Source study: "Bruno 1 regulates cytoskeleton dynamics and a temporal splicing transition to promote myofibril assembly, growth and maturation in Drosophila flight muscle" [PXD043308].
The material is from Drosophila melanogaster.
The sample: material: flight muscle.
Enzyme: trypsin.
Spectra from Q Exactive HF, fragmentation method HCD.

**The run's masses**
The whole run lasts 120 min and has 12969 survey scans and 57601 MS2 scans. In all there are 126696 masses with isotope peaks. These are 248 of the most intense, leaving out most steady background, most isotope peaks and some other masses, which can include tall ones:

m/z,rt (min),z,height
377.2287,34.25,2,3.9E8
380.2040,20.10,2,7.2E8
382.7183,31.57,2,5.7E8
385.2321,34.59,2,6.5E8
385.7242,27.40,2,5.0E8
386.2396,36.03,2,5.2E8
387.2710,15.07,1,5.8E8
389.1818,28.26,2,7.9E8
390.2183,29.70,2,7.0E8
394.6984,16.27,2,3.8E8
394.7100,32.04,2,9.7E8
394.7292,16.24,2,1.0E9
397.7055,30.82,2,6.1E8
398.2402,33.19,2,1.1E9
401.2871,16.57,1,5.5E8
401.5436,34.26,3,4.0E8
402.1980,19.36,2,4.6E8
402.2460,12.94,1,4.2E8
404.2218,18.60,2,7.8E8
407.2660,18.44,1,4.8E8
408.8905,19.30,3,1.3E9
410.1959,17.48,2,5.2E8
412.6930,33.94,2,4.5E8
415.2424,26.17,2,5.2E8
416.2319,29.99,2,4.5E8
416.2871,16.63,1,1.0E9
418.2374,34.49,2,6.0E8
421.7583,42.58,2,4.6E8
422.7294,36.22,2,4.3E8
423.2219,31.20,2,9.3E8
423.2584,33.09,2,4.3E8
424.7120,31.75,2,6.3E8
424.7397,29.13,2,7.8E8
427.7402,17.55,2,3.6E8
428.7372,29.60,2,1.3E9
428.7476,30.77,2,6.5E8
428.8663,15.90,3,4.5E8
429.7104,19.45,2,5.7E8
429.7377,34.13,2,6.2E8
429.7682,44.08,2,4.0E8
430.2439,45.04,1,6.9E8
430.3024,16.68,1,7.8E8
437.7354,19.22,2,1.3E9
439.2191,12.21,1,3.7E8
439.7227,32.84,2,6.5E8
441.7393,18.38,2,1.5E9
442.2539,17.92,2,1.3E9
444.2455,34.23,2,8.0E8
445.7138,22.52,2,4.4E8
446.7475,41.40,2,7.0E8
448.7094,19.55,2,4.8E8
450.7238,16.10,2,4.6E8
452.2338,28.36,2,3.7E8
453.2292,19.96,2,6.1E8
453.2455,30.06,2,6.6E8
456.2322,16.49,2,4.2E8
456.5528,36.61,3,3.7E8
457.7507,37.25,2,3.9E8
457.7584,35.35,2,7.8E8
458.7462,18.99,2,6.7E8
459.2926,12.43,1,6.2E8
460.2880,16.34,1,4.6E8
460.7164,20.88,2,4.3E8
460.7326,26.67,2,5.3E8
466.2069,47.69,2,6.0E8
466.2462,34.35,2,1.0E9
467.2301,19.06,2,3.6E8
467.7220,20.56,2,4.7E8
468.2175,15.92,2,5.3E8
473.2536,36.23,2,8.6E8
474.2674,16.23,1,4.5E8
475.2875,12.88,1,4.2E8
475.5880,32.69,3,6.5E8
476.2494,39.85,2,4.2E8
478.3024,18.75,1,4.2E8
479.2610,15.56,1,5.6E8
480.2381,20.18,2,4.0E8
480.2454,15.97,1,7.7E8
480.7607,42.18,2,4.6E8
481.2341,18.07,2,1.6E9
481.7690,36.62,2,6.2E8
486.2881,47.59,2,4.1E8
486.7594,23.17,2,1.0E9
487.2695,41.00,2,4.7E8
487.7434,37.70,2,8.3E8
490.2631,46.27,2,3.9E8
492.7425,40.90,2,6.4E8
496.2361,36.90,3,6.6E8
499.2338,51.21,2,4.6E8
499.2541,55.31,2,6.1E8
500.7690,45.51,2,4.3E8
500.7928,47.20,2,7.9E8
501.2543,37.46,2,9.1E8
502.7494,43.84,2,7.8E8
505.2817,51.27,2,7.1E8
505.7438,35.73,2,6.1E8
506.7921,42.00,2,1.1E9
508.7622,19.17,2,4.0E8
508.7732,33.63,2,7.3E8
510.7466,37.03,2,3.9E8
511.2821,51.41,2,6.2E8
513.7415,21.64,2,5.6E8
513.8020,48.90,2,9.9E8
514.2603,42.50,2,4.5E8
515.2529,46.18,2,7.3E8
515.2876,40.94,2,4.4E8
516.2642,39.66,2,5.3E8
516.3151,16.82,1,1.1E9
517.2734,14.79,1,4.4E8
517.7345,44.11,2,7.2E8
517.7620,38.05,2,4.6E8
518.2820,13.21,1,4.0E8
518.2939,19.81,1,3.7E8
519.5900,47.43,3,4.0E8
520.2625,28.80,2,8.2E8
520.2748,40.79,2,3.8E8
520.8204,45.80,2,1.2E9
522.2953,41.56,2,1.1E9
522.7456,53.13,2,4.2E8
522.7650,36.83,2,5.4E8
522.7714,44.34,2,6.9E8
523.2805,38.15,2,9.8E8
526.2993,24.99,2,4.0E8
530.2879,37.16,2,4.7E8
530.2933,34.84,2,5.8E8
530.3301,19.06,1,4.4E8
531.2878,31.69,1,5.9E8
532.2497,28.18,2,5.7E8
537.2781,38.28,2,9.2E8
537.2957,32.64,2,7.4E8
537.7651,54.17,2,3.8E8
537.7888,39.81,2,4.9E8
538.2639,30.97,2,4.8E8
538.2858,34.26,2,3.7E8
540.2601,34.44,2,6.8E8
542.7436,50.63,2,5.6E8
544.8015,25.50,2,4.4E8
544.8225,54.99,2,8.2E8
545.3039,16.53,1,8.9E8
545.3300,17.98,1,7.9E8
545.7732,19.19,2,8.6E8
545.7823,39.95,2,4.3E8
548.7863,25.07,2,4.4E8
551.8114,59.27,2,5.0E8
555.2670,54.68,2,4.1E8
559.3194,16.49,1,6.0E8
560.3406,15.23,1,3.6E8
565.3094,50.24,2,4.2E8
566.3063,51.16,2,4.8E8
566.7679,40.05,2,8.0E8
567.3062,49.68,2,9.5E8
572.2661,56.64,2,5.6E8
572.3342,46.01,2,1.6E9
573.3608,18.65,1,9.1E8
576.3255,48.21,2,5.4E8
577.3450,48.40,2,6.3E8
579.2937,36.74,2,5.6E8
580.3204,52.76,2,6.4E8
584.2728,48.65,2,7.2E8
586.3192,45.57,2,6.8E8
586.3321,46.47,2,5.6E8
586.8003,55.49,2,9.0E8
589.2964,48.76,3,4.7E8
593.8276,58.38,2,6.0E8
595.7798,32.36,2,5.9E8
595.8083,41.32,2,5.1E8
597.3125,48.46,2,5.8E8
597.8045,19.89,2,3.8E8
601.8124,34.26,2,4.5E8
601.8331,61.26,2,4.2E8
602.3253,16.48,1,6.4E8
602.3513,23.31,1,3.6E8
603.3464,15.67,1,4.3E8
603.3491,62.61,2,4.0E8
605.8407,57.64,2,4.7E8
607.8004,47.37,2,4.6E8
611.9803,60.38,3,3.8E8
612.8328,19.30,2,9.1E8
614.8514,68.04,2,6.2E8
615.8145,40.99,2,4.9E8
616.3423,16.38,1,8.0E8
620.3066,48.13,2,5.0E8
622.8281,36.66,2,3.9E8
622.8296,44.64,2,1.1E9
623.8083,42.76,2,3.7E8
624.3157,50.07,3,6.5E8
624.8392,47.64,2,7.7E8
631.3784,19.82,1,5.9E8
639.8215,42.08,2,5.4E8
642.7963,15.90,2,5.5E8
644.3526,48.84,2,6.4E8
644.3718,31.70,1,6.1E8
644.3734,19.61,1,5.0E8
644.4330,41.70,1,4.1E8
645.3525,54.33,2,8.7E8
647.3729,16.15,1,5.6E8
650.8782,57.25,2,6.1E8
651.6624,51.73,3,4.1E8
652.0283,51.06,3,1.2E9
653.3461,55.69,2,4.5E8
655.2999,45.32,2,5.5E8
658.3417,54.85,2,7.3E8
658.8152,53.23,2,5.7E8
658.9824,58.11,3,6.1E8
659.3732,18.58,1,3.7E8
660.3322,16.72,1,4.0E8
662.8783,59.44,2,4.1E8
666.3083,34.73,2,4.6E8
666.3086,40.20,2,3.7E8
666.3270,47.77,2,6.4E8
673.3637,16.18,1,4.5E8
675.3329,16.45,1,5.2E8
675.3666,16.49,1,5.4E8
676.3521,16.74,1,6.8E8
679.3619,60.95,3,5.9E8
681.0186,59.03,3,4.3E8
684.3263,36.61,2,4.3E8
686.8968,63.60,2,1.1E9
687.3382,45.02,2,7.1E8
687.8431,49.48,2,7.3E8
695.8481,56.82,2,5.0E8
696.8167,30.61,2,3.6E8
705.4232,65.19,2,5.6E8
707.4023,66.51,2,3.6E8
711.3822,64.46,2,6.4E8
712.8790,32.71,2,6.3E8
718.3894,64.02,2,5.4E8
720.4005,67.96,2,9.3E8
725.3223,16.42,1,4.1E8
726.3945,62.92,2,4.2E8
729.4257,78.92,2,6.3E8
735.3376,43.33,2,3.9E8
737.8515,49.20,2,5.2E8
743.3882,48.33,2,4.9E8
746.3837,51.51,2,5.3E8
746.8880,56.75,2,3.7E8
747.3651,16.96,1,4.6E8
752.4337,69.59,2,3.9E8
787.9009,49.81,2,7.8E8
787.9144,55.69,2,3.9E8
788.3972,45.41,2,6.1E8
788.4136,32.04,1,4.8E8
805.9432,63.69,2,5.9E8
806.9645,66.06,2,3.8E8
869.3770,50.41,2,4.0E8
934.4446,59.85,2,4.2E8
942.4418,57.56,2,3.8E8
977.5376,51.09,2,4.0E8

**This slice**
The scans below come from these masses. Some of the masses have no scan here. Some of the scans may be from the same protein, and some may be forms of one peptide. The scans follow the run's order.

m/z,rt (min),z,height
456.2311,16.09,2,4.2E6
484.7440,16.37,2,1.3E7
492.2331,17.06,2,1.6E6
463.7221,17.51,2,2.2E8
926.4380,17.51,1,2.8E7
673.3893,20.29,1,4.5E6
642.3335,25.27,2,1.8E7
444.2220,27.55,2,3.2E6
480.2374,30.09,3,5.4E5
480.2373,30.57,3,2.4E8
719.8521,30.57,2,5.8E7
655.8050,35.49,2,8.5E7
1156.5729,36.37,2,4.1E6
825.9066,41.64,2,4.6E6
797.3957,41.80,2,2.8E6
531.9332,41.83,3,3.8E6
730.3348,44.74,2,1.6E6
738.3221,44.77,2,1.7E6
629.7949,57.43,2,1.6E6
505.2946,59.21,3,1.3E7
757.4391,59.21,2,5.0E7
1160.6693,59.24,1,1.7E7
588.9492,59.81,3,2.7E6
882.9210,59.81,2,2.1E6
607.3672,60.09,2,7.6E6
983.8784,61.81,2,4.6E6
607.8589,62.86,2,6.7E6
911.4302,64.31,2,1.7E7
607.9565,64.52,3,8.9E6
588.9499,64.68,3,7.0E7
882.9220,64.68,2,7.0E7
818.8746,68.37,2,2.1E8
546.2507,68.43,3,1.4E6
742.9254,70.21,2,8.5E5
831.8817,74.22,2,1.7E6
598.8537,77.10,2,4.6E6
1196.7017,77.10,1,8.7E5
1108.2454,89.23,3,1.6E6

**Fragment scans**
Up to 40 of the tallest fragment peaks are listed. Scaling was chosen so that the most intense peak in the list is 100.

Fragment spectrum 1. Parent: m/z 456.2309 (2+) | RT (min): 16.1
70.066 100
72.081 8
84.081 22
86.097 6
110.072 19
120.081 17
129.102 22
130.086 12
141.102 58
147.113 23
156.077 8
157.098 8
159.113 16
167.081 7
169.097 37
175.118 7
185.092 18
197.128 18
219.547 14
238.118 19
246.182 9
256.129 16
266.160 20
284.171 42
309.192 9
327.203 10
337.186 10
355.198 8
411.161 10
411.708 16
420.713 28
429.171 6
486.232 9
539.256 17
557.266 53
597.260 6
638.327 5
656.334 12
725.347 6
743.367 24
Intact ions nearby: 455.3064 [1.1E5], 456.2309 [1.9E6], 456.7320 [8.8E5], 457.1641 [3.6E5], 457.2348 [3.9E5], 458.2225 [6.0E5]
Match: APSVASDHK (prob. 99%)
Source protein: Flightin (fln, P35554)
Peak assignments: immonium P (70.066); a2 (141.102); y5 (557.266); y2 (284.171); b2 (169.097); y8^2 (420.713); y7 (743.367); y1 (147.113); y1-H2O (129.102); immonium K-NH3 (84.081); y2-H2O (266.160); b3-H2O (238.118); immonium H (110.072); internal PS (185.092); y5-H2O (539.256); b3 (256.129); y8-H2O^2 (411.708); y1-NH3 (130.086); y6 (656.334); internal ASDH (411.161); b4-H2O (337.186); a4 (327.203); y4 (486.232); internal PS-CO (157.098); immonium V (72.081); b4 (355.198); internal PS-H2O (167.081); y6-H2O (638.327)

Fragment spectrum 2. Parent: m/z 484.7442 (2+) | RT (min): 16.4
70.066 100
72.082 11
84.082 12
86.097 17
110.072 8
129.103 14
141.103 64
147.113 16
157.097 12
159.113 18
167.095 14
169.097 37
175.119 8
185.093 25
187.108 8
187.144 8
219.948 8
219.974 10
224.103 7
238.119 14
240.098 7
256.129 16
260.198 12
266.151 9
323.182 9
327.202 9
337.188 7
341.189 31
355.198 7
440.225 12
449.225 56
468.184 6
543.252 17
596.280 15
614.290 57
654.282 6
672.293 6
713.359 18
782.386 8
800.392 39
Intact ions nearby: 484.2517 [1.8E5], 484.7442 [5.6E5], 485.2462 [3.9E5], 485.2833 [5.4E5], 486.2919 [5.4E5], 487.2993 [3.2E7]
Compared with scan 1, the neutral mass is about 57.03 Da heavier. Shared peaks include scan 1's b2, b3, b4 and y1. Shifted by that mass, divided by the ion's charge: scan 1's y4 to 543.252, y5 to 614.290, y6 to 713.359, y7 to 800.392, y8^2 to 449.225.
Match: APSVASDH[Carbamidomethyl]K (prob. 75%)
Source protein: Flightin (fln, P35554), if the peptide is right
Peak assignments: immonium P (70.066); a2 (141.103); y5 (614.290); y8^2 (449.225); y7 (800.392); b2 (169.097); internal PS (185.093); internal SV-CO (159.113); y6 (713.359); y4 (543.252); b3 (256.129); y1 (147.113); y5-H2O (596.280); b3-H2O (238.119); y1-H2O (129.103); internal PS-CO (157.097); immonium K-NH3 (84.082); immonium V (72.082); y2-H2O (323.182); a4 (327.202); y7-H2O (782.386); internal SV (187.108); immonium H (110.072); b4-H2O (337.188); b4 (355.198); internal ASDH[Carbamidomethyl] (468.184)

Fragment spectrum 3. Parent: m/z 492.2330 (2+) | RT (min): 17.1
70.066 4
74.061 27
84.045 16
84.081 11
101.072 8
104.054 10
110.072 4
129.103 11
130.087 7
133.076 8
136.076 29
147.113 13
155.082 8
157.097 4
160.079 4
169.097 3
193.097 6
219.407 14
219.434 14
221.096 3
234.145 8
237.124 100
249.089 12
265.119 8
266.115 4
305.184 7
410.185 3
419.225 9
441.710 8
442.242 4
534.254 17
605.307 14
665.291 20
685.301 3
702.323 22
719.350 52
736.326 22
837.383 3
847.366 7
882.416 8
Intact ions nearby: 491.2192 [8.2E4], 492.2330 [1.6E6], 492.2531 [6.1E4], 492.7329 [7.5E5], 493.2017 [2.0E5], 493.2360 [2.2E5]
Match: TYNYH[Carbamidomethyl]TK (prob. 35%)
Source protein: Flightin (fln, P35554), if the peptide is right
Peak assignments: a2 (237.124); y5 (719.350); immonium Y (136.076); a1 (74.061); y5-NH3 (702.323); y4 (605.307); y1 (147.113); y1-H2O (129.103); immonium K-NH3 (84.081); b2 (265.119); y6 (882.416); y6^2 (441.710); y1-NH3 (130.087); y3 (442.242); immonium H (110.072)

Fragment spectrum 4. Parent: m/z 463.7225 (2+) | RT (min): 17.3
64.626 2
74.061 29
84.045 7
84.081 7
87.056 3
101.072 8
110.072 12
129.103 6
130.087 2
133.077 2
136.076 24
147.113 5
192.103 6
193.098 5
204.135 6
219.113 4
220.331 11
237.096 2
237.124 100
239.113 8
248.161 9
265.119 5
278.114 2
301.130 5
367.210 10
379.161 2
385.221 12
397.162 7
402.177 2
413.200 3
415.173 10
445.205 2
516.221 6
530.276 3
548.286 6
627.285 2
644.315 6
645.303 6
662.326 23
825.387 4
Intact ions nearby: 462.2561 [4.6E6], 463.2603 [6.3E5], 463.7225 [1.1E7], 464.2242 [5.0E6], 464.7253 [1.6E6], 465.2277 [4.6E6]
Match: TYNYHTK (prob. 99%)
Source protein: Flightin (fln, P35554)
Peak assignments: a2 (237.124); a1 (74.061); immonium Y (136.076); y5 (662.326); immonium H (110.072); y3 (385.221); internal NYH (415.173); y3-H2O (367.210); y2 (248.161); internal HT (239.113); immonium K-NH3 (84.081); y5-H2O (644.315); y1-H2O (129.103); y4 (548.286); y5-NH3 (645.303); internal NYHT (516.221); b2 (265.119); internal YH (301.130); y1 (147.113); y6 (825.387); immonium N (87.056); y4-H2O (530.276); y6^2 (413.200); internal YHT (402.177); y1-NH3 (130.087); internal YN (278.114); b3 (379.161)

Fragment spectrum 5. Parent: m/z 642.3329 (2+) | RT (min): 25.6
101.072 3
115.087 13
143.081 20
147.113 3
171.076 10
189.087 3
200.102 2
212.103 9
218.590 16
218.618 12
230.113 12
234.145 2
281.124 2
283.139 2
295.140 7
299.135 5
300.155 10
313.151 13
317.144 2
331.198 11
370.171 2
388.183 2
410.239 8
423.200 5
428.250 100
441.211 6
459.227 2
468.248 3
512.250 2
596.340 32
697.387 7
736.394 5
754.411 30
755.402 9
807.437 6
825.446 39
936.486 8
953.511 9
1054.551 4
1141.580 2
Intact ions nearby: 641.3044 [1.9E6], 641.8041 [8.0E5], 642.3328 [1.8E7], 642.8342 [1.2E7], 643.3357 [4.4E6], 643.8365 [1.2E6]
Match: AASTQAGTPAPPSK (prob. 99%)
Source protein: Flightin (fln, P35554)
Peak assignments: y4 (428.250); y9 (825.446); y6 (596.340); y8 (754.411); b2 (143.081); a2 (115.087); b4-H2O (313.151); b3 (230.113); y3 (331.198); internal ST-H2O (171.076); b3-H2O (212.103); y10 (953.511); y4-H2O (410.239); y10-NH3 (936.486); y7 (697.387); y9-H2O (807.437); b5-H2O (441.211); internal STQ-H2O (299.135); y8-H2O (736.394); y11 (1054.551); immonium Q (101.072); y1 (147.113); y10-H2O^2 (468.248); internal ST (189.087); internal QA (200.102); internal STQ (317.144); y2 (234.145); y12 (1141.580); internal ASTQ (388.183); b6-H2O (512.250)

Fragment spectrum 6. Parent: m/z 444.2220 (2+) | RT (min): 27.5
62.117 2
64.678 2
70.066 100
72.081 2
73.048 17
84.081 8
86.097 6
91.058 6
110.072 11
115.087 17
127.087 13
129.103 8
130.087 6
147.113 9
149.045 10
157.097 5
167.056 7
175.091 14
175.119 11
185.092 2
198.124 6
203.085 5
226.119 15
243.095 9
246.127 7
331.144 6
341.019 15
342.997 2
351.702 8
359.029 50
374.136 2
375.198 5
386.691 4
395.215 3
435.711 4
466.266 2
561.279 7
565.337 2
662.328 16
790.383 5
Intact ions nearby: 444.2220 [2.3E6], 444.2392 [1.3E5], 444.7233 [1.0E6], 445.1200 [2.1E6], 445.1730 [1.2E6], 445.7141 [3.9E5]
Match: PQTWAER (prob. 98%)
Source protein: Flightin (fln, P35554)
Peak assignments: immonium P (70.066); y5 (662.328); b2 (226.119); y1 (175.119); y4 (561.279); a2 (198.124); y6 (790.383); y3 (375.198); y6-H2O^2 (386.691); p-NH3^2 (435.711)

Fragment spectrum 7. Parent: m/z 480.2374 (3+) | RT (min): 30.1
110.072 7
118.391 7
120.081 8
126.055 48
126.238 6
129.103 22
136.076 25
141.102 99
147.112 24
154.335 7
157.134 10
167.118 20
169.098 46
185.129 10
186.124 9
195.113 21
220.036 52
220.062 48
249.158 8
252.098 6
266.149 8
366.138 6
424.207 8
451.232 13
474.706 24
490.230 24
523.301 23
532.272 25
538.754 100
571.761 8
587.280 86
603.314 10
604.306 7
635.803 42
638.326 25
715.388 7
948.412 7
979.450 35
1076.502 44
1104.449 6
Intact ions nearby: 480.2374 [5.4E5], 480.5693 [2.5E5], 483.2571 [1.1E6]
Match: APPPPPEDDGYRK (prob. 99%)
Source protein: Flightin (fln, P35554)
Peak assignments: y9^2 (538.754); a2 (141.102); y10^2 (587.280); b2 (169.098); y9 (1076.502); y11^2 (635.803); y8 (979.450); immonium Y (136.076); y5 (638.326); y1 (147.112); y8^2 (490.230); y4 (523.301); y1-H2O (129.103); internal PP (195.113); internal PP-CO (167.118); b3 (266.149); y11^3 (424.207)

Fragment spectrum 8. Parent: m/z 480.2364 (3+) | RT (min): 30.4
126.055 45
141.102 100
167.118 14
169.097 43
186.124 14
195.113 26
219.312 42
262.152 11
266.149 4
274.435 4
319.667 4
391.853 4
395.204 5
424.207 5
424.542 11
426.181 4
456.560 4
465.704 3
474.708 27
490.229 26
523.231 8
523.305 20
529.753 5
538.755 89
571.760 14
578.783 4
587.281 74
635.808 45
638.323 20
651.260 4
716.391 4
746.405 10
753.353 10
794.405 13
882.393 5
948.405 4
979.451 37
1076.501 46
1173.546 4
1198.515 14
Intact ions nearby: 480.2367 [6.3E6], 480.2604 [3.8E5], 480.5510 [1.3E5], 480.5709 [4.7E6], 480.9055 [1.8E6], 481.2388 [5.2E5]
Same precursor as scan 7 and at about the same time. Shared peaks include scan 7's y5, y8, y8^2, y9, y9^2, y10^2, y11^2 and y11^3.
Match: APPPPPEDDGYRK (prob. 99%)
Source protein: Flightin (fln, P35554)
Peak assignments: a2 (141.102); y9^2 (538.755); y10^2 (587.281); y9 (1076.501); y11^2 (635.808); b2 (169.097); y8 (979.451); y8^2 (490.229); internal PP (195.113); y4 (523.305); y5 (638.323); internal PP-CO (167.118); y4^2 (262.152); y6 (753.353); y9-H2O^2 (529.753); y11^3 (424.207); y7 (882.393); y10^3 (391.853); y10 (1173.546); y12^3 (456.560); b3 (266.149); y5^2 (319.667); internal PPPEDD (651.260)

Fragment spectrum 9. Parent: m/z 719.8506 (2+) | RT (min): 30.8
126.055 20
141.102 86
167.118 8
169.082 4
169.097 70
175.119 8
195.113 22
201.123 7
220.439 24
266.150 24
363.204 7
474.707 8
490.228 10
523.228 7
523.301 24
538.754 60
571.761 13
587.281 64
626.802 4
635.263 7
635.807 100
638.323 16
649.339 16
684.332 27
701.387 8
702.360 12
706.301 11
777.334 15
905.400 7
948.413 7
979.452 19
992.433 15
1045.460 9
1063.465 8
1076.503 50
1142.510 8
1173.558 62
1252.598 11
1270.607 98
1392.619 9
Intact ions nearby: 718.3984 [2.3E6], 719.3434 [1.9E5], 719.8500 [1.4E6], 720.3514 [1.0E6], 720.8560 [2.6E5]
The same neutral mass as scan 8, in a different charge state and at about the same time. Shared peaks include scan 8's y5, y8, y8^2, y9, y9^2, y10, y10^2 and y11^2.
Match: APPPPPEDDGYRK (prob. 99%)
Source protein: Flightin (fln, P35554)
Peak assignments: y11^2 (635.807); y11 (1270.607); a2 (141.102); b2 (169.097); y10^2 (587.281); y10 (1173.558); y9^2 (538.754); y9 (1076.503); y12^2 (684.332); y4 (523.301); b3 (266.150); internal PP (195.113); y8 (979.452); y5 (638.323); y11-H2O (1252.598); y8^2 (490.228); internal PP-CO (167.118); b4 (363.204); y11-H2O^2 (626.802)

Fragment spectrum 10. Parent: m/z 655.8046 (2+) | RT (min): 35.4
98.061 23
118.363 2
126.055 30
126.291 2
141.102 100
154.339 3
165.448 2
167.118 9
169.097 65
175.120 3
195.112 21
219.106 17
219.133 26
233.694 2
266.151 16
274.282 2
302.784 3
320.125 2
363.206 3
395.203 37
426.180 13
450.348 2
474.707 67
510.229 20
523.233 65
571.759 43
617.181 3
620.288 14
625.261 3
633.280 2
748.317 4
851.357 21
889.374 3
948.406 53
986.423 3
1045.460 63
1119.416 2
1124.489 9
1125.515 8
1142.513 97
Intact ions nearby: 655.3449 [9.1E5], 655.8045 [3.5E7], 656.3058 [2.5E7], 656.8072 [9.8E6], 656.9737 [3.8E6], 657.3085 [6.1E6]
Against scan 9, the neutral mass is about 128.09 Da lighter. Shared peaks include scan 9's b2, b3 and b4. Shifted by that mass, divided by the ion's charge: that scan's y4 to 395.203 (y3 here), y5 to 510.229 (y4 here), y8 to 851.357 (y7 here), y8^2 to 426.180 (y7^2 here), y9 to 948.406 (y8 here).
Match: APPPPPEDDGYR (prob. 99%)
Source protein: Flightin (fln, P35554)
Peak assignments: a2 (141.102); y10 (1142.513); y8^2 (474.707); y9^2 (523.233); b2 (169.097); y9 (1045.460); y8 (948.406); y10^2 (571.759); y3 (395.203); internal PP (195.112); y7 (851.357); y4 (510.229); b3 (266.151); y11^2 (620.288); y7^2 (426.180); internal PP-CO (167.118); y10-H2O (1124.489); y5 (625.261); y1 (175.120); b4 (363.206)

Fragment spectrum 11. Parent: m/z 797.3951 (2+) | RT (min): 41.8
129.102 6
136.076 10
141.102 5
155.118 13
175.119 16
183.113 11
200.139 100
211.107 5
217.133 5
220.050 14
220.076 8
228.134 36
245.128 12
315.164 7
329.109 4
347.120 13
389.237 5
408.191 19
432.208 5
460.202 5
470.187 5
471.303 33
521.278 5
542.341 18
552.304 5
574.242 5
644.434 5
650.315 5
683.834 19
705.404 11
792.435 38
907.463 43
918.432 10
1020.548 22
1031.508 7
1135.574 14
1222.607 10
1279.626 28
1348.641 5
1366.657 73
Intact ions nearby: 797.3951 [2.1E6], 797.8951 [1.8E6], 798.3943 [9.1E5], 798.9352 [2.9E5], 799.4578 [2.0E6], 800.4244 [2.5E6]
Match: NISGSDIDSYAPAKR (prob. 99%)
Source protein: Flightin (fln, P35554)
Peak assignments: a2 (200.139); y13 (1366.657); y8 (907.463); y7 (792.435); b2 (228.134); y4 (471.303); y12 (1279.626); y9 (1020.548); y13^2 (683.834); y5 (542.341); y1 (175.119); y10 (1135.574); internal SGSD (347.120); y6 (705.404); immonium Y (136.076); y11 (1222.607); b3 (315.164); y13-H2O (1348.641); b2-NH3 (211.107); b6 (574.242)

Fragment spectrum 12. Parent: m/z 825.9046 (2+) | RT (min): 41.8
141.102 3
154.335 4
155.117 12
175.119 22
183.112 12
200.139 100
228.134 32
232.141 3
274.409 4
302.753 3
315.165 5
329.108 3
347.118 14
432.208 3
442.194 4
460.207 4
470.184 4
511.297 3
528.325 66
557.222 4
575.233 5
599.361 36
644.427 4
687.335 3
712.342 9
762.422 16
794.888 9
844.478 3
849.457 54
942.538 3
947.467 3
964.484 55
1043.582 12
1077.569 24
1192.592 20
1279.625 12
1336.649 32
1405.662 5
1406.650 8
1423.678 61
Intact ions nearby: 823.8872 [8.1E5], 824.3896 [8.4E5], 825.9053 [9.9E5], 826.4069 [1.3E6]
Against scan 11, the neutral mass is about 57.02 Da heavier. Shared peaks include that scan's b2, b3 and y1. Shifted by that mass: scan 11's y4 to 528.325, y5 to 599.361, y6 to 762.422, y7 to 849.457, y8 to 964.484.
Match: NISGSDIDSYAPAK[Carbamidomethyl]R (prob. 70%)
Source protein: Flightin (fln, P35554), if the peptide is right
Peak assignments: a2 (200.139); y4 (528.325); y13 (1423.678); y8 (964.484); y7 (849.457); y5 (599.361); b2 (228.134); y12 (1336.649); y9 (1077.569); y1 (175.119); y10 (1192.592); y6 (762.422); internal SGSD (347.118); y11 (1279.625); y13^2 (712.342); y13-NH3 (1406.650); y13-H2O (1405.662); b3 (315.165); b5-NH3 (442.194); b6-NH3 (557.222); b7 (687.335); y4-NH3 (511.297)

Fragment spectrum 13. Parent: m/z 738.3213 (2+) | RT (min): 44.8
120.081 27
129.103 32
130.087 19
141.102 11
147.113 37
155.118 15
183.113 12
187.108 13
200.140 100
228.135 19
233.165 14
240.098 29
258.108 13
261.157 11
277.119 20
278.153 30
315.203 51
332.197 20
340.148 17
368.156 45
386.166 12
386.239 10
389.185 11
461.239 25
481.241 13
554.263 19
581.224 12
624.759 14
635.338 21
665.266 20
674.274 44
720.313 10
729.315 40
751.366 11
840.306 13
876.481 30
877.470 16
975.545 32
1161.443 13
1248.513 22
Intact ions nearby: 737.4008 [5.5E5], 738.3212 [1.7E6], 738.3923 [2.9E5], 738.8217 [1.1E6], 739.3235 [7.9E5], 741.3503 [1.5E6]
Match: NISGSDIDSYAPAK + a calcium ion in place of two protons (+37.947 Da) (site open) (prob. 40%)
Source protein: Flightin (fln, P35554), if the peptide is right
Peak assignments: a2 (200.140); y3 (315.203); p-H2O^2 (729.315); y1 (147.113); y1-H2O (129.103); y12 (1248.513); b2 (228.135); y1-NH3 (130.087); y12^2 (624.759); b11 (1161.443); b8 (840.306); y7 (751.366); y4 (386.239)

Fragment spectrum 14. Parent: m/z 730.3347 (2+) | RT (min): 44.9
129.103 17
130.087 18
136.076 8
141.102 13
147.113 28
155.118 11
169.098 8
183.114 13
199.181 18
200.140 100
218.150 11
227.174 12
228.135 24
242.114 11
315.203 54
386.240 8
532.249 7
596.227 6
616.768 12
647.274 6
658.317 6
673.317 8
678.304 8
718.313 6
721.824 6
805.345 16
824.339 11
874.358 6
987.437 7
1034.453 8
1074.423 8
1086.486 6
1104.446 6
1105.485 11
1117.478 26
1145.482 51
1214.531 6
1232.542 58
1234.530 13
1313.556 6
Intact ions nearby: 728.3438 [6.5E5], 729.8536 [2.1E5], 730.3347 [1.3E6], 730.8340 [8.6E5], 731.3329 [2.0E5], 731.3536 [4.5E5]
Against scan 11, this peptide measures about 134.12 Da lighter. The peaks in common include that scan's b2. Shifted by that mass, divided by the ion's charge: that scan's y13 to 1232.542 (y12 here), y13^2 to 616.768 (y12^2 here).
Match: NISGSDIDSYAPAK with a sodium ion in place of a proton (+21.982 Da); the site is not settled (prob. 90%)
Source protein: Flightin (fln, P35554)
Peak assignments: a2 (200.140); y12 (1232.542); y3 (315.203); b11 (1145.482); y1 (147.113); a11 (1117.478); b2 (228.135); y1-NH3 (130.087); y1-H2O (129.103); internal AP-CO (141.102); y12^2 (616.768); y2 (218.150); b8 (824.339); immonium Y (136.076); y13^2 (673.317); internal AP (169.098); y4 (386.240); b13 (1313.556); p-NH3^2 (721.824); y12-H2O (1214.531)

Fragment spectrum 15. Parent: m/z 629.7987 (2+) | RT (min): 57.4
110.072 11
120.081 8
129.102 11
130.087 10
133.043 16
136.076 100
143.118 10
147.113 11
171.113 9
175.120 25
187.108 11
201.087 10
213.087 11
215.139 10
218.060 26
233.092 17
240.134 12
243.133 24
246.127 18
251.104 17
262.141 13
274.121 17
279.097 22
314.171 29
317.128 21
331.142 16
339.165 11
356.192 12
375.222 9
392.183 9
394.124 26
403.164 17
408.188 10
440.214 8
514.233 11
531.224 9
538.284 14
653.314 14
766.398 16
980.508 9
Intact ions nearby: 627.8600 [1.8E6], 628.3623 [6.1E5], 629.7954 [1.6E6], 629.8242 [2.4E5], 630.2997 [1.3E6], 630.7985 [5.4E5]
Match: YDDVIDYIDK (prob. 99%)
Source protein: Flightin (fln, P35554)
Peak assignments: immonium Y (136.076); b3 (394.124); b2 (279.097); a2 (251.104); y6 (766.398); y4 (538.284); y5 (653.314); y2 (262.141); y1-H2O (129.102); y1 (147.113); y1-NH3 (130.087); y3 (375.222); internal IDY (392.183)

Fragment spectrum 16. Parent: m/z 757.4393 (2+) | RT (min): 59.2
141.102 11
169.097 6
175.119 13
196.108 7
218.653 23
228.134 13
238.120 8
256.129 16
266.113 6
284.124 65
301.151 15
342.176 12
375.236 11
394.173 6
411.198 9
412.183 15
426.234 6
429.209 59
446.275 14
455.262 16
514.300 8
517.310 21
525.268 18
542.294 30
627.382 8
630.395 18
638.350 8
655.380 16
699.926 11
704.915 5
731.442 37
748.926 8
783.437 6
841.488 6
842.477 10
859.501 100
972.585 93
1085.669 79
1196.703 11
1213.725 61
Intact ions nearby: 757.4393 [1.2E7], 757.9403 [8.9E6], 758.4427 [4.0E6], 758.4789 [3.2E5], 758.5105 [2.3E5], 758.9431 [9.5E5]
Match: DK[Carbamidomethyl]QLIQTLAASIR (prob. 65%); [Carbamidomethyl]-DKQLIQTLAASIR (prob. 10%)
Source protein: Flightin (fln, P35554), if the peptide is right
Peak assignments under the best match: y8 (859.501); y9 (972.585); y10 (1085.669); b2-NH3 (284.124); y11 (1213.725); b3 (429.209); y7 (731.442); b4 (542.294); y5 (517.310); b4-NH3 (525.268); y6 (630.395); b5 (655.380); b2 (301.151); b3-NH3 (412.183); y4 (446.275); y1 (175.119); y11-NH3 (1196.703); y3 (375.236); y12^2 (699.926); y8-NH3 (842.477); b3-H2O (411.198); b5-NH3 (638.350); a5 (627.382); p-NH3^2 (748.926); a4 (514.300); b6 (783.437); y8-H2O (841.488)

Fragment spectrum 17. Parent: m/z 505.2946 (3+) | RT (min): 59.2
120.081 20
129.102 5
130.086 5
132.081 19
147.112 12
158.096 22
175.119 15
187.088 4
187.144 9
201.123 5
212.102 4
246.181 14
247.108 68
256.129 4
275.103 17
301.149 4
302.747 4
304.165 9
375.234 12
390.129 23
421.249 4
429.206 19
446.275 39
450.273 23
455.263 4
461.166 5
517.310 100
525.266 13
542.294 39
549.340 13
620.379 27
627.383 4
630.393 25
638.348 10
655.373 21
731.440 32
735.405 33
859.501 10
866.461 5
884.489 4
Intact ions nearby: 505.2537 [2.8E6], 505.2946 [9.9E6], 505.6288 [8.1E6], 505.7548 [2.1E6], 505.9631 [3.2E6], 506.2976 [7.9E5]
Match: DK[Carbamidomethyl]QLIQTLAASIR (prob. 45%); [Carbamidomethyl]-DKQLIQTLAASIR (prob. 30%)
Source protein: Flightin (fln, P35554), if the peptide is right
Peak assignments under the best match: y5 (517.310); y4 (446.275); b4 (542.294); y7 (731.440); y6 (630.393); b5 (655.373); b3 (429.206); y1 (175.119); b4-NH3 (525.266); y3 (375.234); y8 (859.501); b5-NH3 (638.348); internal SI (201.123); a5 (627.383); b2 (301.149); b7 (884.489); y8-H2O^2 (421.249)

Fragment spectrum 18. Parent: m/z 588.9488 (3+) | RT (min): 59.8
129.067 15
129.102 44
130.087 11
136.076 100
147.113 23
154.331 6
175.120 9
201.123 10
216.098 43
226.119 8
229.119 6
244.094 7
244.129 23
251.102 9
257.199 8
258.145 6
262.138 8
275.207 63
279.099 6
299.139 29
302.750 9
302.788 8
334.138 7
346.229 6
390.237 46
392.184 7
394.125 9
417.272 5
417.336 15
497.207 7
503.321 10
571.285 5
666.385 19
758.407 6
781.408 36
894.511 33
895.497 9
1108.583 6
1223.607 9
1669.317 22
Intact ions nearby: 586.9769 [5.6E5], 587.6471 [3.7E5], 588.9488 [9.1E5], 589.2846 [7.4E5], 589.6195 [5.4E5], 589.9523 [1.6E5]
Match: TNYYDDVIDYIDKK (prob. 99%)
Source protein: Flightin (fln, P35554)
Peak assignments: immonium Y (136.076); y2 (275.207); y3 (390.237); y1-H2O (129.102); b2 (216.098); y6 (781.408); y1 (147.113); internal DK (244.129); y5 (666.385); y1-NH3 (130.087); y4 (503.321); internal ID-CO (201.123); y10 (1223.607); internal YDD (394.125); internal YD-CO (251.102); y2-H2O (257.199); internal IDY (392.184); y9 (1108.583); internal ID (229.119); internal YD (279.099)

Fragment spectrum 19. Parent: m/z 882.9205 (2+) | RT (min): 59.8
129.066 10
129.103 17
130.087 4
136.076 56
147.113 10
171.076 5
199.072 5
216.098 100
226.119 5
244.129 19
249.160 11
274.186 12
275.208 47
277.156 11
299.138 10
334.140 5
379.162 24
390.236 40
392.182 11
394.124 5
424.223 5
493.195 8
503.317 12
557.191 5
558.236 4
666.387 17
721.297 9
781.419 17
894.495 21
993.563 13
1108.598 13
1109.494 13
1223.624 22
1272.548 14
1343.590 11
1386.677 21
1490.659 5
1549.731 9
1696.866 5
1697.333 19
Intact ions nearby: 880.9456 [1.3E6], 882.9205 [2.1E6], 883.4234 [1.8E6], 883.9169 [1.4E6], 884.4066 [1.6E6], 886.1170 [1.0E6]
The same neutral mass as scan 18, at another charge and at about the same time. Recurring here: that scan's y1, y2, y3, y4, y5, y6, y9 and y10.
Match: TNYYDDVIDYIDKK (prob. 99%)
Source protein: Flightin (fln, P35554)
Peak assignments: b2 (216.098); immonium Y (136.076); y2 (275.208); y3 (390.236); b3 (379.162); y10 (1223.624); y11 (1386.677); y7 (894.495); internal DK (244.129); y1-H2O (129.103); y5 (666.387); y6 (781.419); y8 (993.563); y9 (1108.598); y4 (503.317); internal IDY (392.182); y1 (147.113); y12 (1549.731); internal YDDV (493.195); b2-NH3 (199.072); internal YDD (394.124); internal YYDD (557.191); b12 (1490.659); y1-NH3 (130.087)
Looks chimeric with: YLFAYGNQEYEDVR [z=2] - y2 (274.186); b2 (277.156); b3 (424.223); y9 (1109.494); y10 (1272.548); y11 (1343.590)

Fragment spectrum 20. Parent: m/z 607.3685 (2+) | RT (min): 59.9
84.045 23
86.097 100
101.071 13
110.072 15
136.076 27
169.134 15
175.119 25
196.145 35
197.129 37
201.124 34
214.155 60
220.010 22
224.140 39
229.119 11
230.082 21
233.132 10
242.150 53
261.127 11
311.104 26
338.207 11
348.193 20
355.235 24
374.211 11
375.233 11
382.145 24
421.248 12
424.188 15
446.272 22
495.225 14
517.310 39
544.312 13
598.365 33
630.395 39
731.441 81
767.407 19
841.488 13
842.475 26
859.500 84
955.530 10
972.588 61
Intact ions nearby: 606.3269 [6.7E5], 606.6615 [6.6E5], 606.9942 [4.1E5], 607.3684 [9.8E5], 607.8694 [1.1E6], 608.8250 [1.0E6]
Match: QLIQTLAASIR (prob. 99%)
Source protein: Flightin (fln, P35554)
Peak assignments: immonium L/I (86.097); y8 (859.500); y7 (731.441); y9 (972.588); a2 (214.155); b2 (242.150); y5 (517.310); b2-H2O (224.140); y6 (630.395); internal SI (201.124); p-H2O^2 (598.365); y8-NH3 (842.475); y1 (175.119); b3 (355.235); immonium Q-NH3 (84.045); y4 (446.272); a1 (101.071); y8-H2O (841.488); y8-H2O^2 (421.248); b3-NH3 (338.207); y3 (375.233)

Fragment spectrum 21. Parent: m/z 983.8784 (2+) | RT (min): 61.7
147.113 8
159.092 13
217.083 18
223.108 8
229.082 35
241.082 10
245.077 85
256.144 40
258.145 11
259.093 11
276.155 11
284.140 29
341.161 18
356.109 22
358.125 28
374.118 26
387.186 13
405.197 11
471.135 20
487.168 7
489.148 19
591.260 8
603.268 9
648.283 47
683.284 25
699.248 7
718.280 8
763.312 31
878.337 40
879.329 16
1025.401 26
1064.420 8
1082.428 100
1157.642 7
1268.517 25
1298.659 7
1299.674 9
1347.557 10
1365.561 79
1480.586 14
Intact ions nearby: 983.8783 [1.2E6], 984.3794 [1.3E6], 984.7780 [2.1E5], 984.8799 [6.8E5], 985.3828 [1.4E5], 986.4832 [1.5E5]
Match: [Acetyl]-ADEEDPWGFDDGGEEEK (prob. 99%)
Source protein: Flightin (fln, P35554)
Peak assignments: y10 (1082.428); internal DE (245.077); y12 (1365.561); y6 (648.283); internal PW-CO (256.144); y8 (878.337); b2 (229.082); y7 (763.312); internal PW (284.140); b3 (358.125); y9 (1025.401); internal DEE (374.118); y12^2 (683.284); y11 (1268.517); internal DEE-H2O (356.109); internal DEED (489.148); internal PWG (341.161); internal DE-CO (217.083); y13 (1480.586); immonium W (159.092); y3-H2O (387.186); y2-H2O (258.145); internal EE (259.093); y3 (405.197); y2 (276.155); internal EE-H2O (241.082); y12-H2O (1347.557); y5 (591.260); y10-H2O (1064.420); internal PWGFDD (718.280); y1 (147.113); b4 (487.168); b6 (699.248)

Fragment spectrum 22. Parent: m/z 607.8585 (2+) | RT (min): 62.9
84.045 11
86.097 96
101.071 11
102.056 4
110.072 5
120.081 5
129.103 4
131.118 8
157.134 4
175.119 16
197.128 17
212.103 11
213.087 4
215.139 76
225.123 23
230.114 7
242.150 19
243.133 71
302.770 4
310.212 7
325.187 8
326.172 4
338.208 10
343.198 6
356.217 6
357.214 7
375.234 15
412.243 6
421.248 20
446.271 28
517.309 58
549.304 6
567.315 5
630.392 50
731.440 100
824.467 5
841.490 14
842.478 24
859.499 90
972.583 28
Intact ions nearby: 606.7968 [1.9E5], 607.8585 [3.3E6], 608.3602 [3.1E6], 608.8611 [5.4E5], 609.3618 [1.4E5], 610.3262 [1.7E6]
Against scan 20, the neutral mass is about 0.98 Da heavier. Shared peaks include scan 20's y1, y3, y4, y5, y6, y7, y8 and y9. Moved by the same mass: that scan's b2 to 243.133, b3 to 356.217.
Match: Q[Deamidated]LIQTLAASIR (prob. 99%)
Source protein: Flightin (fln, P35554)
Peak assignments: y7 (731.440); immonium L/I (86.097); y8 (859.499); a2 (215.139); b2 (243.133); y5 (517.309); y6 (630.392); y9 (972.583); y4 (446.271); y8-NH3 (842.478); b2-H2O (225.123); y8-H2O^2 (421.248); internal IQ (242.150); y1 (175.119); y3 (375.234); y8-H2O (841.490); internal QT-H2O (212.103); immonium Q-NH3 (84.045); immonium Q (101.071); b3-H2O (338.208); internal IQT-H2O (325.187); internal QT (230.114); y7-H2O^2 (357.214); b3 (356.217); internal IQT (343.198); b5-H2O (567.315); a1 (102.056)

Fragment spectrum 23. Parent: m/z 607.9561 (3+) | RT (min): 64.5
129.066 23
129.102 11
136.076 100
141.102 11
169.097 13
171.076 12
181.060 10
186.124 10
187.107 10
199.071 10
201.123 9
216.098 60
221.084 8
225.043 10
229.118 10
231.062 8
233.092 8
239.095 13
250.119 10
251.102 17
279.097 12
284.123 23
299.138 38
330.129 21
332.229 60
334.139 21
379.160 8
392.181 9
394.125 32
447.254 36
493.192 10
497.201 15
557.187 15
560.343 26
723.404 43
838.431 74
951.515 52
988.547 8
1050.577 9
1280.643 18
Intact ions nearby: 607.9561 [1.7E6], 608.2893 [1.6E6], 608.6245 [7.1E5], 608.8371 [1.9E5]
Match: TNYYDDVIDYIDK[Carbamidomethyl]K (prob. 45%); TNYYDDVIDYIDKK[Carbamidomethyl] (prob. 30%)
Source protein: Flightin (fln, P35554), if the peptide is right
Peak assignments under the best match: immonium Y (136.076); y6 (838.431); b2 (216.098); y2 (332.229); y7 (951.515); y5 (723.404); y3 (447.254); internal YDD (394.125); y4 (560.343); internal DDV (330.129); y10 (1280.643); internal YD-CO (251.102); internal YYDD (557.187); internal YD (279.097); y1-H2O (129.102); internal ID (229.118); internal YDDV (493.192); b2-NH3 (199.071); internal IDY (392.181); internal ID-CO (201.123); y8 (1050.577); b3 (379.160); internal DD (231.062)

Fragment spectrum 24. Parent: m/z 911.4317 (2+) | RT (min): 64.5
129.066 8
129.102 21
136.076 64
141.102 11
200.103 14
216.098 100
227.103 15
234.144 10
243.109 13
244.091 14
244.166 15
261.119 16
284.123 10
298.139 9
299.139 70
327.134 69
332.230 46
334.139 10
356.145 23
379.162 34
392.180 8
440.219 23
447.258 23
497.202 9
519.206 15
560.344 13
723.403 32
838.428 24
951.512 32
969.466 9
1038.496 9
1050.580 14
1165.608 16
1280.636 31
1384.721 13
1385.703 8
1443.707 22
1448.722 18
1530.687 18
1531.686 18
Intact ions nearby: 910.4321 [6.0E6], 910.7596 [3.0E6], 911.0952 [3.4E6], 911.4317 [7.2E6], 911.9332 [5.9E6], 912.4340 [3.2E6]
Against scan 19, this peptide measures about 57.02 Da heavier. The peaks in common include that scan's b2 and b3. Shifted by that mass: scan 19's y2 to 332.230, y3 to 447.258, y4 to 560.344, y5 to 723.403, y6 to 838.428.
Match: TNYYDDVIDYIDK[Carbamidomethyl]K (prob. 75%)
Source protein: Flightin (fln, P35554), if the peptide is right
Peak assignments: b2 (216.098); internal YY-CO (299.139); internal YY (327.134); immonium Y (136.076); y2 (332.230); b3 (379.162); y5 (723.403); y7 (951.512); y10 (1280.636); y6 (838.428); y3 (447.258); y11 (1443.707); y1-H2O (129.102); y9 (1165.608); y8 (1050.580); y4 (560.344); internal IDY (392.180)

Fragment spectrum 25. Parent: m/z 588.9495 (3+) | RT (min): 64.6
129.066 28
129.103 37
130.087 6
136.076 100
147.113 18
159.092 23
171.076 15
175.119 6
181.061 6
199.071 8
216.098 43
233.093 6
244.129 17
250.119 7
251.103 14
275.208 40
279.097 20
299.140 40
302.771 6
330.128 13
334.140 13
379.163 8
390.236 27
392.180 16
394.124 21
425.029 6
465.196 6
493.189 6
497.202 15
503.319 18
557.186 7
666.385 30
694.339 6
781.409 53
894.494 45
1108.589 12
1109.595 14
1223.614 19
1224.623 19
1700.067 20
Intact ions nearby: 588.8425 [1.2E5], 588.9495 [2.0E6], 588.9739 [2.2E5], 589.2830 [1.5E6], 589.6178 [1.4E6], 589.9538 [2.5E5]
The same neutral mass as scan 19, at another charge, but 5 min later. Recurring here: scan 19's y2, y3, y4, y5, y6, y7, y9 and y10.
Match: TNYYDDVIDYIDKK (prob. 99%)
Source protein: Flightin (fln, P35554)
Peak assignments: immonium Y (136.076); y6 (781.409); y7 (894.494); b2 (216.098); y2 (275.208); y1-H2O (129.103); y5 (666.385); y3 (390.236); internal YDD (394.124); internal YD (279.097); y10 M+1 (1224.623); y10 (1223.614); y4 (503.319); y1 (147.113); internal DK (244.129); internal IDY (392.180); y9 M+1 (1109.595); internal YD-CO (251.103); internal DDV (330.128); y9 (1108.589); b2-NH3 (199.071); b3 (379.163); internal YYDD (557.186); internal YDDV (493.189); y1-NH3 (130.087)

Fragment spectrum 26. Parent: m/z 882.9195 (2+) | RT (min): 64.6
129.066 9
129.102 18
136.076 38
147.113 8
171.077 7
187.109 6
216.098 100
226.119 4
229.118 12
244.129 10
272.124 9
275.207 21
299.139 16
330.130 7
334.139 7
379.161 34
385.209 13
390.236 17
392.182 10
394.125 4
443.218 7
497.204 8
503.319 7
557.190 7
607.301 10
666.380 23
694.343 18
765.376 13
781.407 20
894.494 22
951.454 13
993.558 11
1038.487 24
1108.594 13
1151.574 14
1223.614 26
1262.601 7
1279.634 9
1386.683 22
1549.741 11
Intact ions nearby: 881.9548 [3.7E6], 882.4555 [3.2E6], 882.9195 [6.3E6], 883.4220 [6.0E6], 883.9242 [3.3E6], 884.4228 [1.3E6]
Same neutral mass as scan 18, in a different charge state, but 5 min later. Recurring here: that scan's y1, y2, y3, y4, y5, y6, y9 and y10.
Match: TNYYDDVIDYIDKK (prob. 99%)
Source protein: Flightin (fln, P35554)
Peak assignments: b2 (216.098); immonium Y (136.076); b3 (379.161); y10 (1223.614); y5 (666.380); y11 (1386.683); y7 (894.494); y2 (275.207); y6 (781.407); y1-H2O (129.102); y3 (390.236); y9 (1108.594); y12 (1549.741); y8 (993.558); internal DK (244.129); internal IDY (392.182); y1 (147.113); y4 (503.319); internal YYDD (557.190); internal DDV (330.130); internal YDD (394.125)
Looks chimeric with: LDVGVQLSWASGTSNTK [z=2] - b2 (229.118); b4 (385.209); y6 (607.301); y8 (765.376); y9 (951.454); y10 (1038.487); y11 (1151.574); y12 (1279.634)

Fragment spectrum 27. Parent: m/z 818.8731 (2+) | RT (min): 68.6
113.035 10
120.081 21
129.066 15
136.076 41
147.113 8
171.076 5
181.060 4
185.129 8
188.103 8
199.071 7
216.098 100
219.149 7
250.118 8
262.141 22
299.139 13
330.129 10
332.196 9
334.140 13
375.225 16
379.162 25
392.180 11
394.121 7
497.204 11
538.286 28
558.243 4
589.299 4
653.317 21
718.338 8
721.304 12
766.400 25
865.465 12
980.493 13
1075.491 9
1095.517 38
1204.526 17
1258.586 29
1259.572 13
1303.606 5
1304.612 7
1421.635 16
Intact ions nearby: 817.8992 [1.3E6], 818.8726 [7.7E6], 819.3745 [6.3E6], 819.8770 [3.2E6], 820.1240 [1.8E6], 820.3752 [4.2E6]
Relative to scan 26, the neutral mass is about 128.09 Da lighter. Recurring here: scan 26's b2, b3 and y1. Shifted by that mass: scan 26's y3 to 262.141 (y2 here), y4 to 375.225 (y3 here), y5 to 538.286 (y4 here), y6 to 653.317 (y5 here), y7 to 766.400 (y6 here).
Match: TNYYDDVIDYIDK (prob. 99%)
Source protein: Flightin (fln, P35554)
Peak assignments: b2 (216.098); immonium Y (136.076); y9 (1095.517); y10 (1258.586); y4 (538.286); y6 (766.400); b3 (379.162); y2 (262.141); y5 (653.317); y11 (1421.635); y3 (375.225); y8 (980.493); y7 (865.465); internal IDY (392.180); internal DDV (330.129); y1 (147.113); a2 (188.103); b2-NH3 (199.071)
Looks chimeric with: LAFVEDELEVAEDR [z=2] - b2 (185.129); b3 (332.196); y6 (718.338); y9 (1075.491); y11 (1303.606)

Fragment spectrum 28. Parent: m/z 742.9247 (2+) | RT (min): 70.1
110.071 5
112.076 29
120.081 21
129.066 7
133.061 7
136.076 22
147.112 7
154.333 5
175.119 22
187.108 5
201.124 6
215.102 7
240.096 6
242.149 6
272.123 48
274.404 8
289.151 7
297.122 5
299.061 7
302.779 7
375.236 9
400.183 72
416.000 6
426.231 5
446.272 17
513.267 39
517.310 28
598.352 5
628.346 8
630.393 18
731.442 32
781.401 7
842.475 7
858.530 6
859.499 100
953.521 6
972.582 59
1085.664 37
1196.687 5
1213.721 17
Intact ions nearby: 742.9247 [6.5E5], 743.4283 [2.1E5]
Compared with scan 20, this peptide measures about 271.11 Da heavier. The peaks in common include scan 20's y1, y3, y4, y5, y6, y7, y8 and y9. Moved by the same mass: scan 20's b2 to 513.267 (b4 here).
Match: DK[Formyl]QLIQTLAASIR (prob. 75%); [Formyl]-DKQLIQTLAASIR (prob. 15%)
Source protein: Flightin (fln, P35554)
Peak assignments under the best match: y8 (859.499); b3 (400.183); y9 (972.582); b2 (272.123); b4 (513.267); y10 (1085.664); y7 (731.442); y5 (517.310); y1 (175.119); y6 (630.393); y4 (446.272); y11 (1213.721); y3 (375.236); y8-NH3 (842.475); internal SI (201.124); internal QL (242.149)

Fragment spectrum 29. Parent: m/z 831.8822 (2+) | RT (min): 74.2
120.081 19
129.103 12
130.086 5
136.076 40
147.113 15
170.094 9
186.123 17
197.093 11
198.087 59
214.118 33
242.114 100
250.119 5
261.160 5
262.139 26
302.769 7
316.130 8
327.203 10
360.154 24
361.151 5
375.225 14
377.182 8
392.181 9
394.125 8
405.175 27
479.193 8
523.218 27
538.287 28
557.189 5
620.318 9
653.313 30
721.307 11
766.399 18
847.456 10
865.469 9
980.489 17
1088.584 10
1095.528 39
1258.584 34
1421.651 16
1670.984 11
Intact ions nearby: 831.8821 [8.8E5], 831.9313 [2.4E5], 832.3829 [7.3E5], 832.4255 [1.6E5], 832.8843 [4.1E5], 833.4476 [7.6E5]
Compared with scan 27, the neutral mass is about 26.02 Da heavier. The peaks in common include that scan's y4, y5, y6, y7, y8, y9, y10 and y11. Shifted by that mass: scan 27's b2 to 242.114, b3 to 405.175.
Match: [Delta:H(2)C(2)]-TNYYDDVIDYIDK (prob. 75%)
Source protein: Flightin (fln, P35554), if the peptide is right
Peak assignments: b2 (242.114); immonium Y (136.076); y9 (1095.528); y10 (1258.584); a2 (214.118); y5 (653.313); y4 (538.287); b3 (405.175); y2 (262.139); y6 (766.399); y8 (980.489); y11 (1421.651); y1 (147.113); y3 (375.225); y1-H2O (129.103); y7-H2O (847.456); internal IDY (392.181); y7 (865.469); a3 (377.182); internal YDD (394.125); y1-NH3 (130.086); internal YYDD (557.189)

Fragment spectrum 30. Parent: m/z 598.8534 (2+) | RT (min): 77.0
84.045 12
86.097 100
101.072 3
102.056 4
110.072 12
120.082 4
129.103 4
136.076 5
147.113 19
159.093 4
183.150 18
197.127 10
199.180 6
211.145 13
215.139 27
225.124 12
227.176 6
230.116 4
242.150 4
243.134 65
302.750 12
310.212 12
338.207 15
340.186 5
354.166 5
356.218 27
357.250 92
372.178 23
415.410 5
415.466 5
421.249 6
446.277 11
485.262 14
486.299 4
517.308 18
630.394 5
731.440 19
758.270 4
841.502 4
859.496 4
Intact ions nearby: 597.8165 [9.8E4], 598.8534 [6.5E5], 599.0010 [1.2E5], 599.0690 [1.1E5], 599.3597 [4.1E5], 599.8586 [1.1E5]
Relative to scan 20, the neutral mass is about 17.03 Da lighter. Recurring here: scan 20's y4, y5, y6, y7 and y8. Moved by the same mass: that scan's b2 to 225.124, b3 to 338.207.
Match: [Gln->pyro-Glu]-QLIQTLAASIR (prob. 99%)
Source protein: Flightin (fln, P35554)
Peak assignments: immonium L/I (86.097); y7 (731.440); y5 (517.308); b3 (338.207); a3 (310.212); a1 (84.045); b2 (225.124); y4 (446.277); a2 (197.127); y8-H2O^2 (421.249); y6 (630.394); y8 (859.496); immonium Q (101.072)

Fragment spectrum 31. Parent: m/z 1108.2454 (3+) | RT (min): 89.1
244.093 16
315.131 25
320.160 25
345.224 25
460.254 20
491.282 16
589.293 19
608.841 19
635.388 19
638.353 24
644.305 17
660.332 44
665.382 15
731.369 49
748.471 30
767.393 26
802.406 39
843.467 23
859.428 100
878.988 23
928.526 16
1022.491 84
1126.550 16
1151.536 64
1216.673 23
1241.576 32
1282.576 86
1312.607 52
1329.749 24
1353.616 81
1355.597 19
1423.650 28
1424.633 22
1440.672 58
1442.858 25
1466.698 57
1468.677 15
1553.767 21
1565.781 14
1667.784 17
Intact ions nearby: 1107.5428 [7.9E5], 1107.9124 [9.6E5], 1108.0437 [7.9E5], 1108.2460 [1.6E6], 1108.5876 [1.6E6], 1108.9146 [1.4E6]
Match: none found
Seems to contain ions of: ILGTHIIGPGAGELINEAVLAMEYGAAAEDVAR [z=3] - y3 (345.224); y4 (460.254); y5 (589.293); b6 (635.388); y6 (660.332); y7 (731.369); b7 (748.471); y8 (802.406); y9 (859.428); y10 (1022.491); y11 (1151.536); b13 (1216.673); y12 (1282.576); b14 (1329.749); y13 (1353.616); y14 (1466.698)

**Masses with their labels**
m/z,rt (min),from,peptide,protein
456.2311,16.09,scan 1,APSVASDHK,fln
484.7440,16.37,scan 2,APSVASDH[Carbamidomethyl]K (uncertain),"fln, if the peptide is right"
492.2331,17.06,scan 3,TYNYH[Carbamidomethyl]TK (only a guess),"fln, if the peptide is right"
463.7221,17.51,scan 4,TYNYHTK,fln
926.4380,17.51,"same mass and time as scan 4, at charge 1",TYNYHTK,fln
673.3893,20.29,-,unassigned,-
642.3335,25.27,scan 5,AASTQAGTPAPPSK,fln
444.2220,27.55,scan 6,PQTWAER,fln
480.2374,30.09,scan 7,APPPPPEDDGYRK,fln
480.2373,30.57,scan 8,APPPPPEDDGYRK,fln
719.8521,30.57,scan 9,APPPPPEDDGYRK,fln
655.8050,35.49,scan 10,APPPPPEDDGYR,fln
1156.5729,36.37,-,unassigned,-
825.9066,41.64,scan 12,NISGSDIDSYAPAK[Carbamidomethyl]R (uncertain),"fln, if the peptide is right"
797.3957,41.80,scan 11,NISGSDIDSYAPAKR,fln
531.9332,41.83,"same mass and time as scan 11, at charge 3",NISGSDIDSYAPAKR,fln
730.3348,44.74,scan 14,"NISGSDIDSYAPAK, carrying a sodium ion in place of a proton (+21.982 Da) at an undetermined site",fln
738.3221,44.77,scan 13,NISGSDIDSYAPAK with a calcium ion in place of two protons (+37.947 Da); the site is not settled (only a guess),"fln, if the peptide is right"
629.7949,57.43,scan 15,YDDVIDYIDK,fln
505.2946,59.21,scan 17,DK[Carbamidomethyl]QLIQTLAASIR (only a guess),"fln, if the peptide is right"
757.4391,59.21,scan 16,DK[Carbamidomethyl]QLIQTLAASIR (uncertain),"fln, if the peptide is right"
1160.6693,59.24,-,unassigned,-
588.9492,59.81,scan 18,TNYYDDVIDYIDKK,fln
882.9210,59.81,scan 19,TNYYDDVIDYIDKK,fln
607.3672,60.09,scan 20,QLIQTLAASIR,fln
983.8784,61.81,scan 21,[Acetyl]-ADEEDPWGFDDGGEEEK,fln
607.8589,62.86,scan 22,Q[Deamidated]LIQTLAASIR,fln
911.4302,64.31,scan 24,TNYYDDVIDYIDK[Carbamidomethyl]K (uncertain),"fln, if the peptide is right"
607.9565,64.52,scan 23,TNYYDDVIDYIDK[Carbamidomethyl]K (only a guess),"fln, if the peptide is right"
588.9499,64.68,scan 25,TNYYDDVIDYIDKK,fln
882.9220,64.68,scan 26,TNYYDDVIDYIDKK,fln
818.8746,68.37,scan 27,TNYYDDVIDYIDK,fln
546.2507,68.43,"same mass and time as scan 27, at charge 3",TNYYDDVIDYIDK,fln
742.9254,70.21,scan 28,DK[Formyl]QLIQTLAASIR (site uncertain),fln
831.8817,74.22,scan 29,[Delta:H(2)C(2)]-TNYYDDVIDYIDK (uncertain),"fln, if the peptide is right"
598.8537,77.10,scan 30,[Gln->pyro-Glu]-QLIQTLAASIR,fln
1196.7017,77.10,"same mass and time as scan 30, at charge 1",[Gln->pyro-Glu]-QLIQTLAASIR,fln
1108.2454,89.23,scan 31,unassigned,-

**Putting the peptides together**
- Scans 1, 4, 5, 6, 7, 8, 9, 10, 11, 14, 15, 18, 19, 20, 21, 22, 25, 26, 27, 28 and 30: 14 peptides of Flightin (fln, P35554). These scans cover residues 2-41, 65-77, 101-114, 125-131 and 137-171 of its 182 residues. Scans 2, 3, 12, 13, 16, 17, 23, 24 and 29 may belong here too.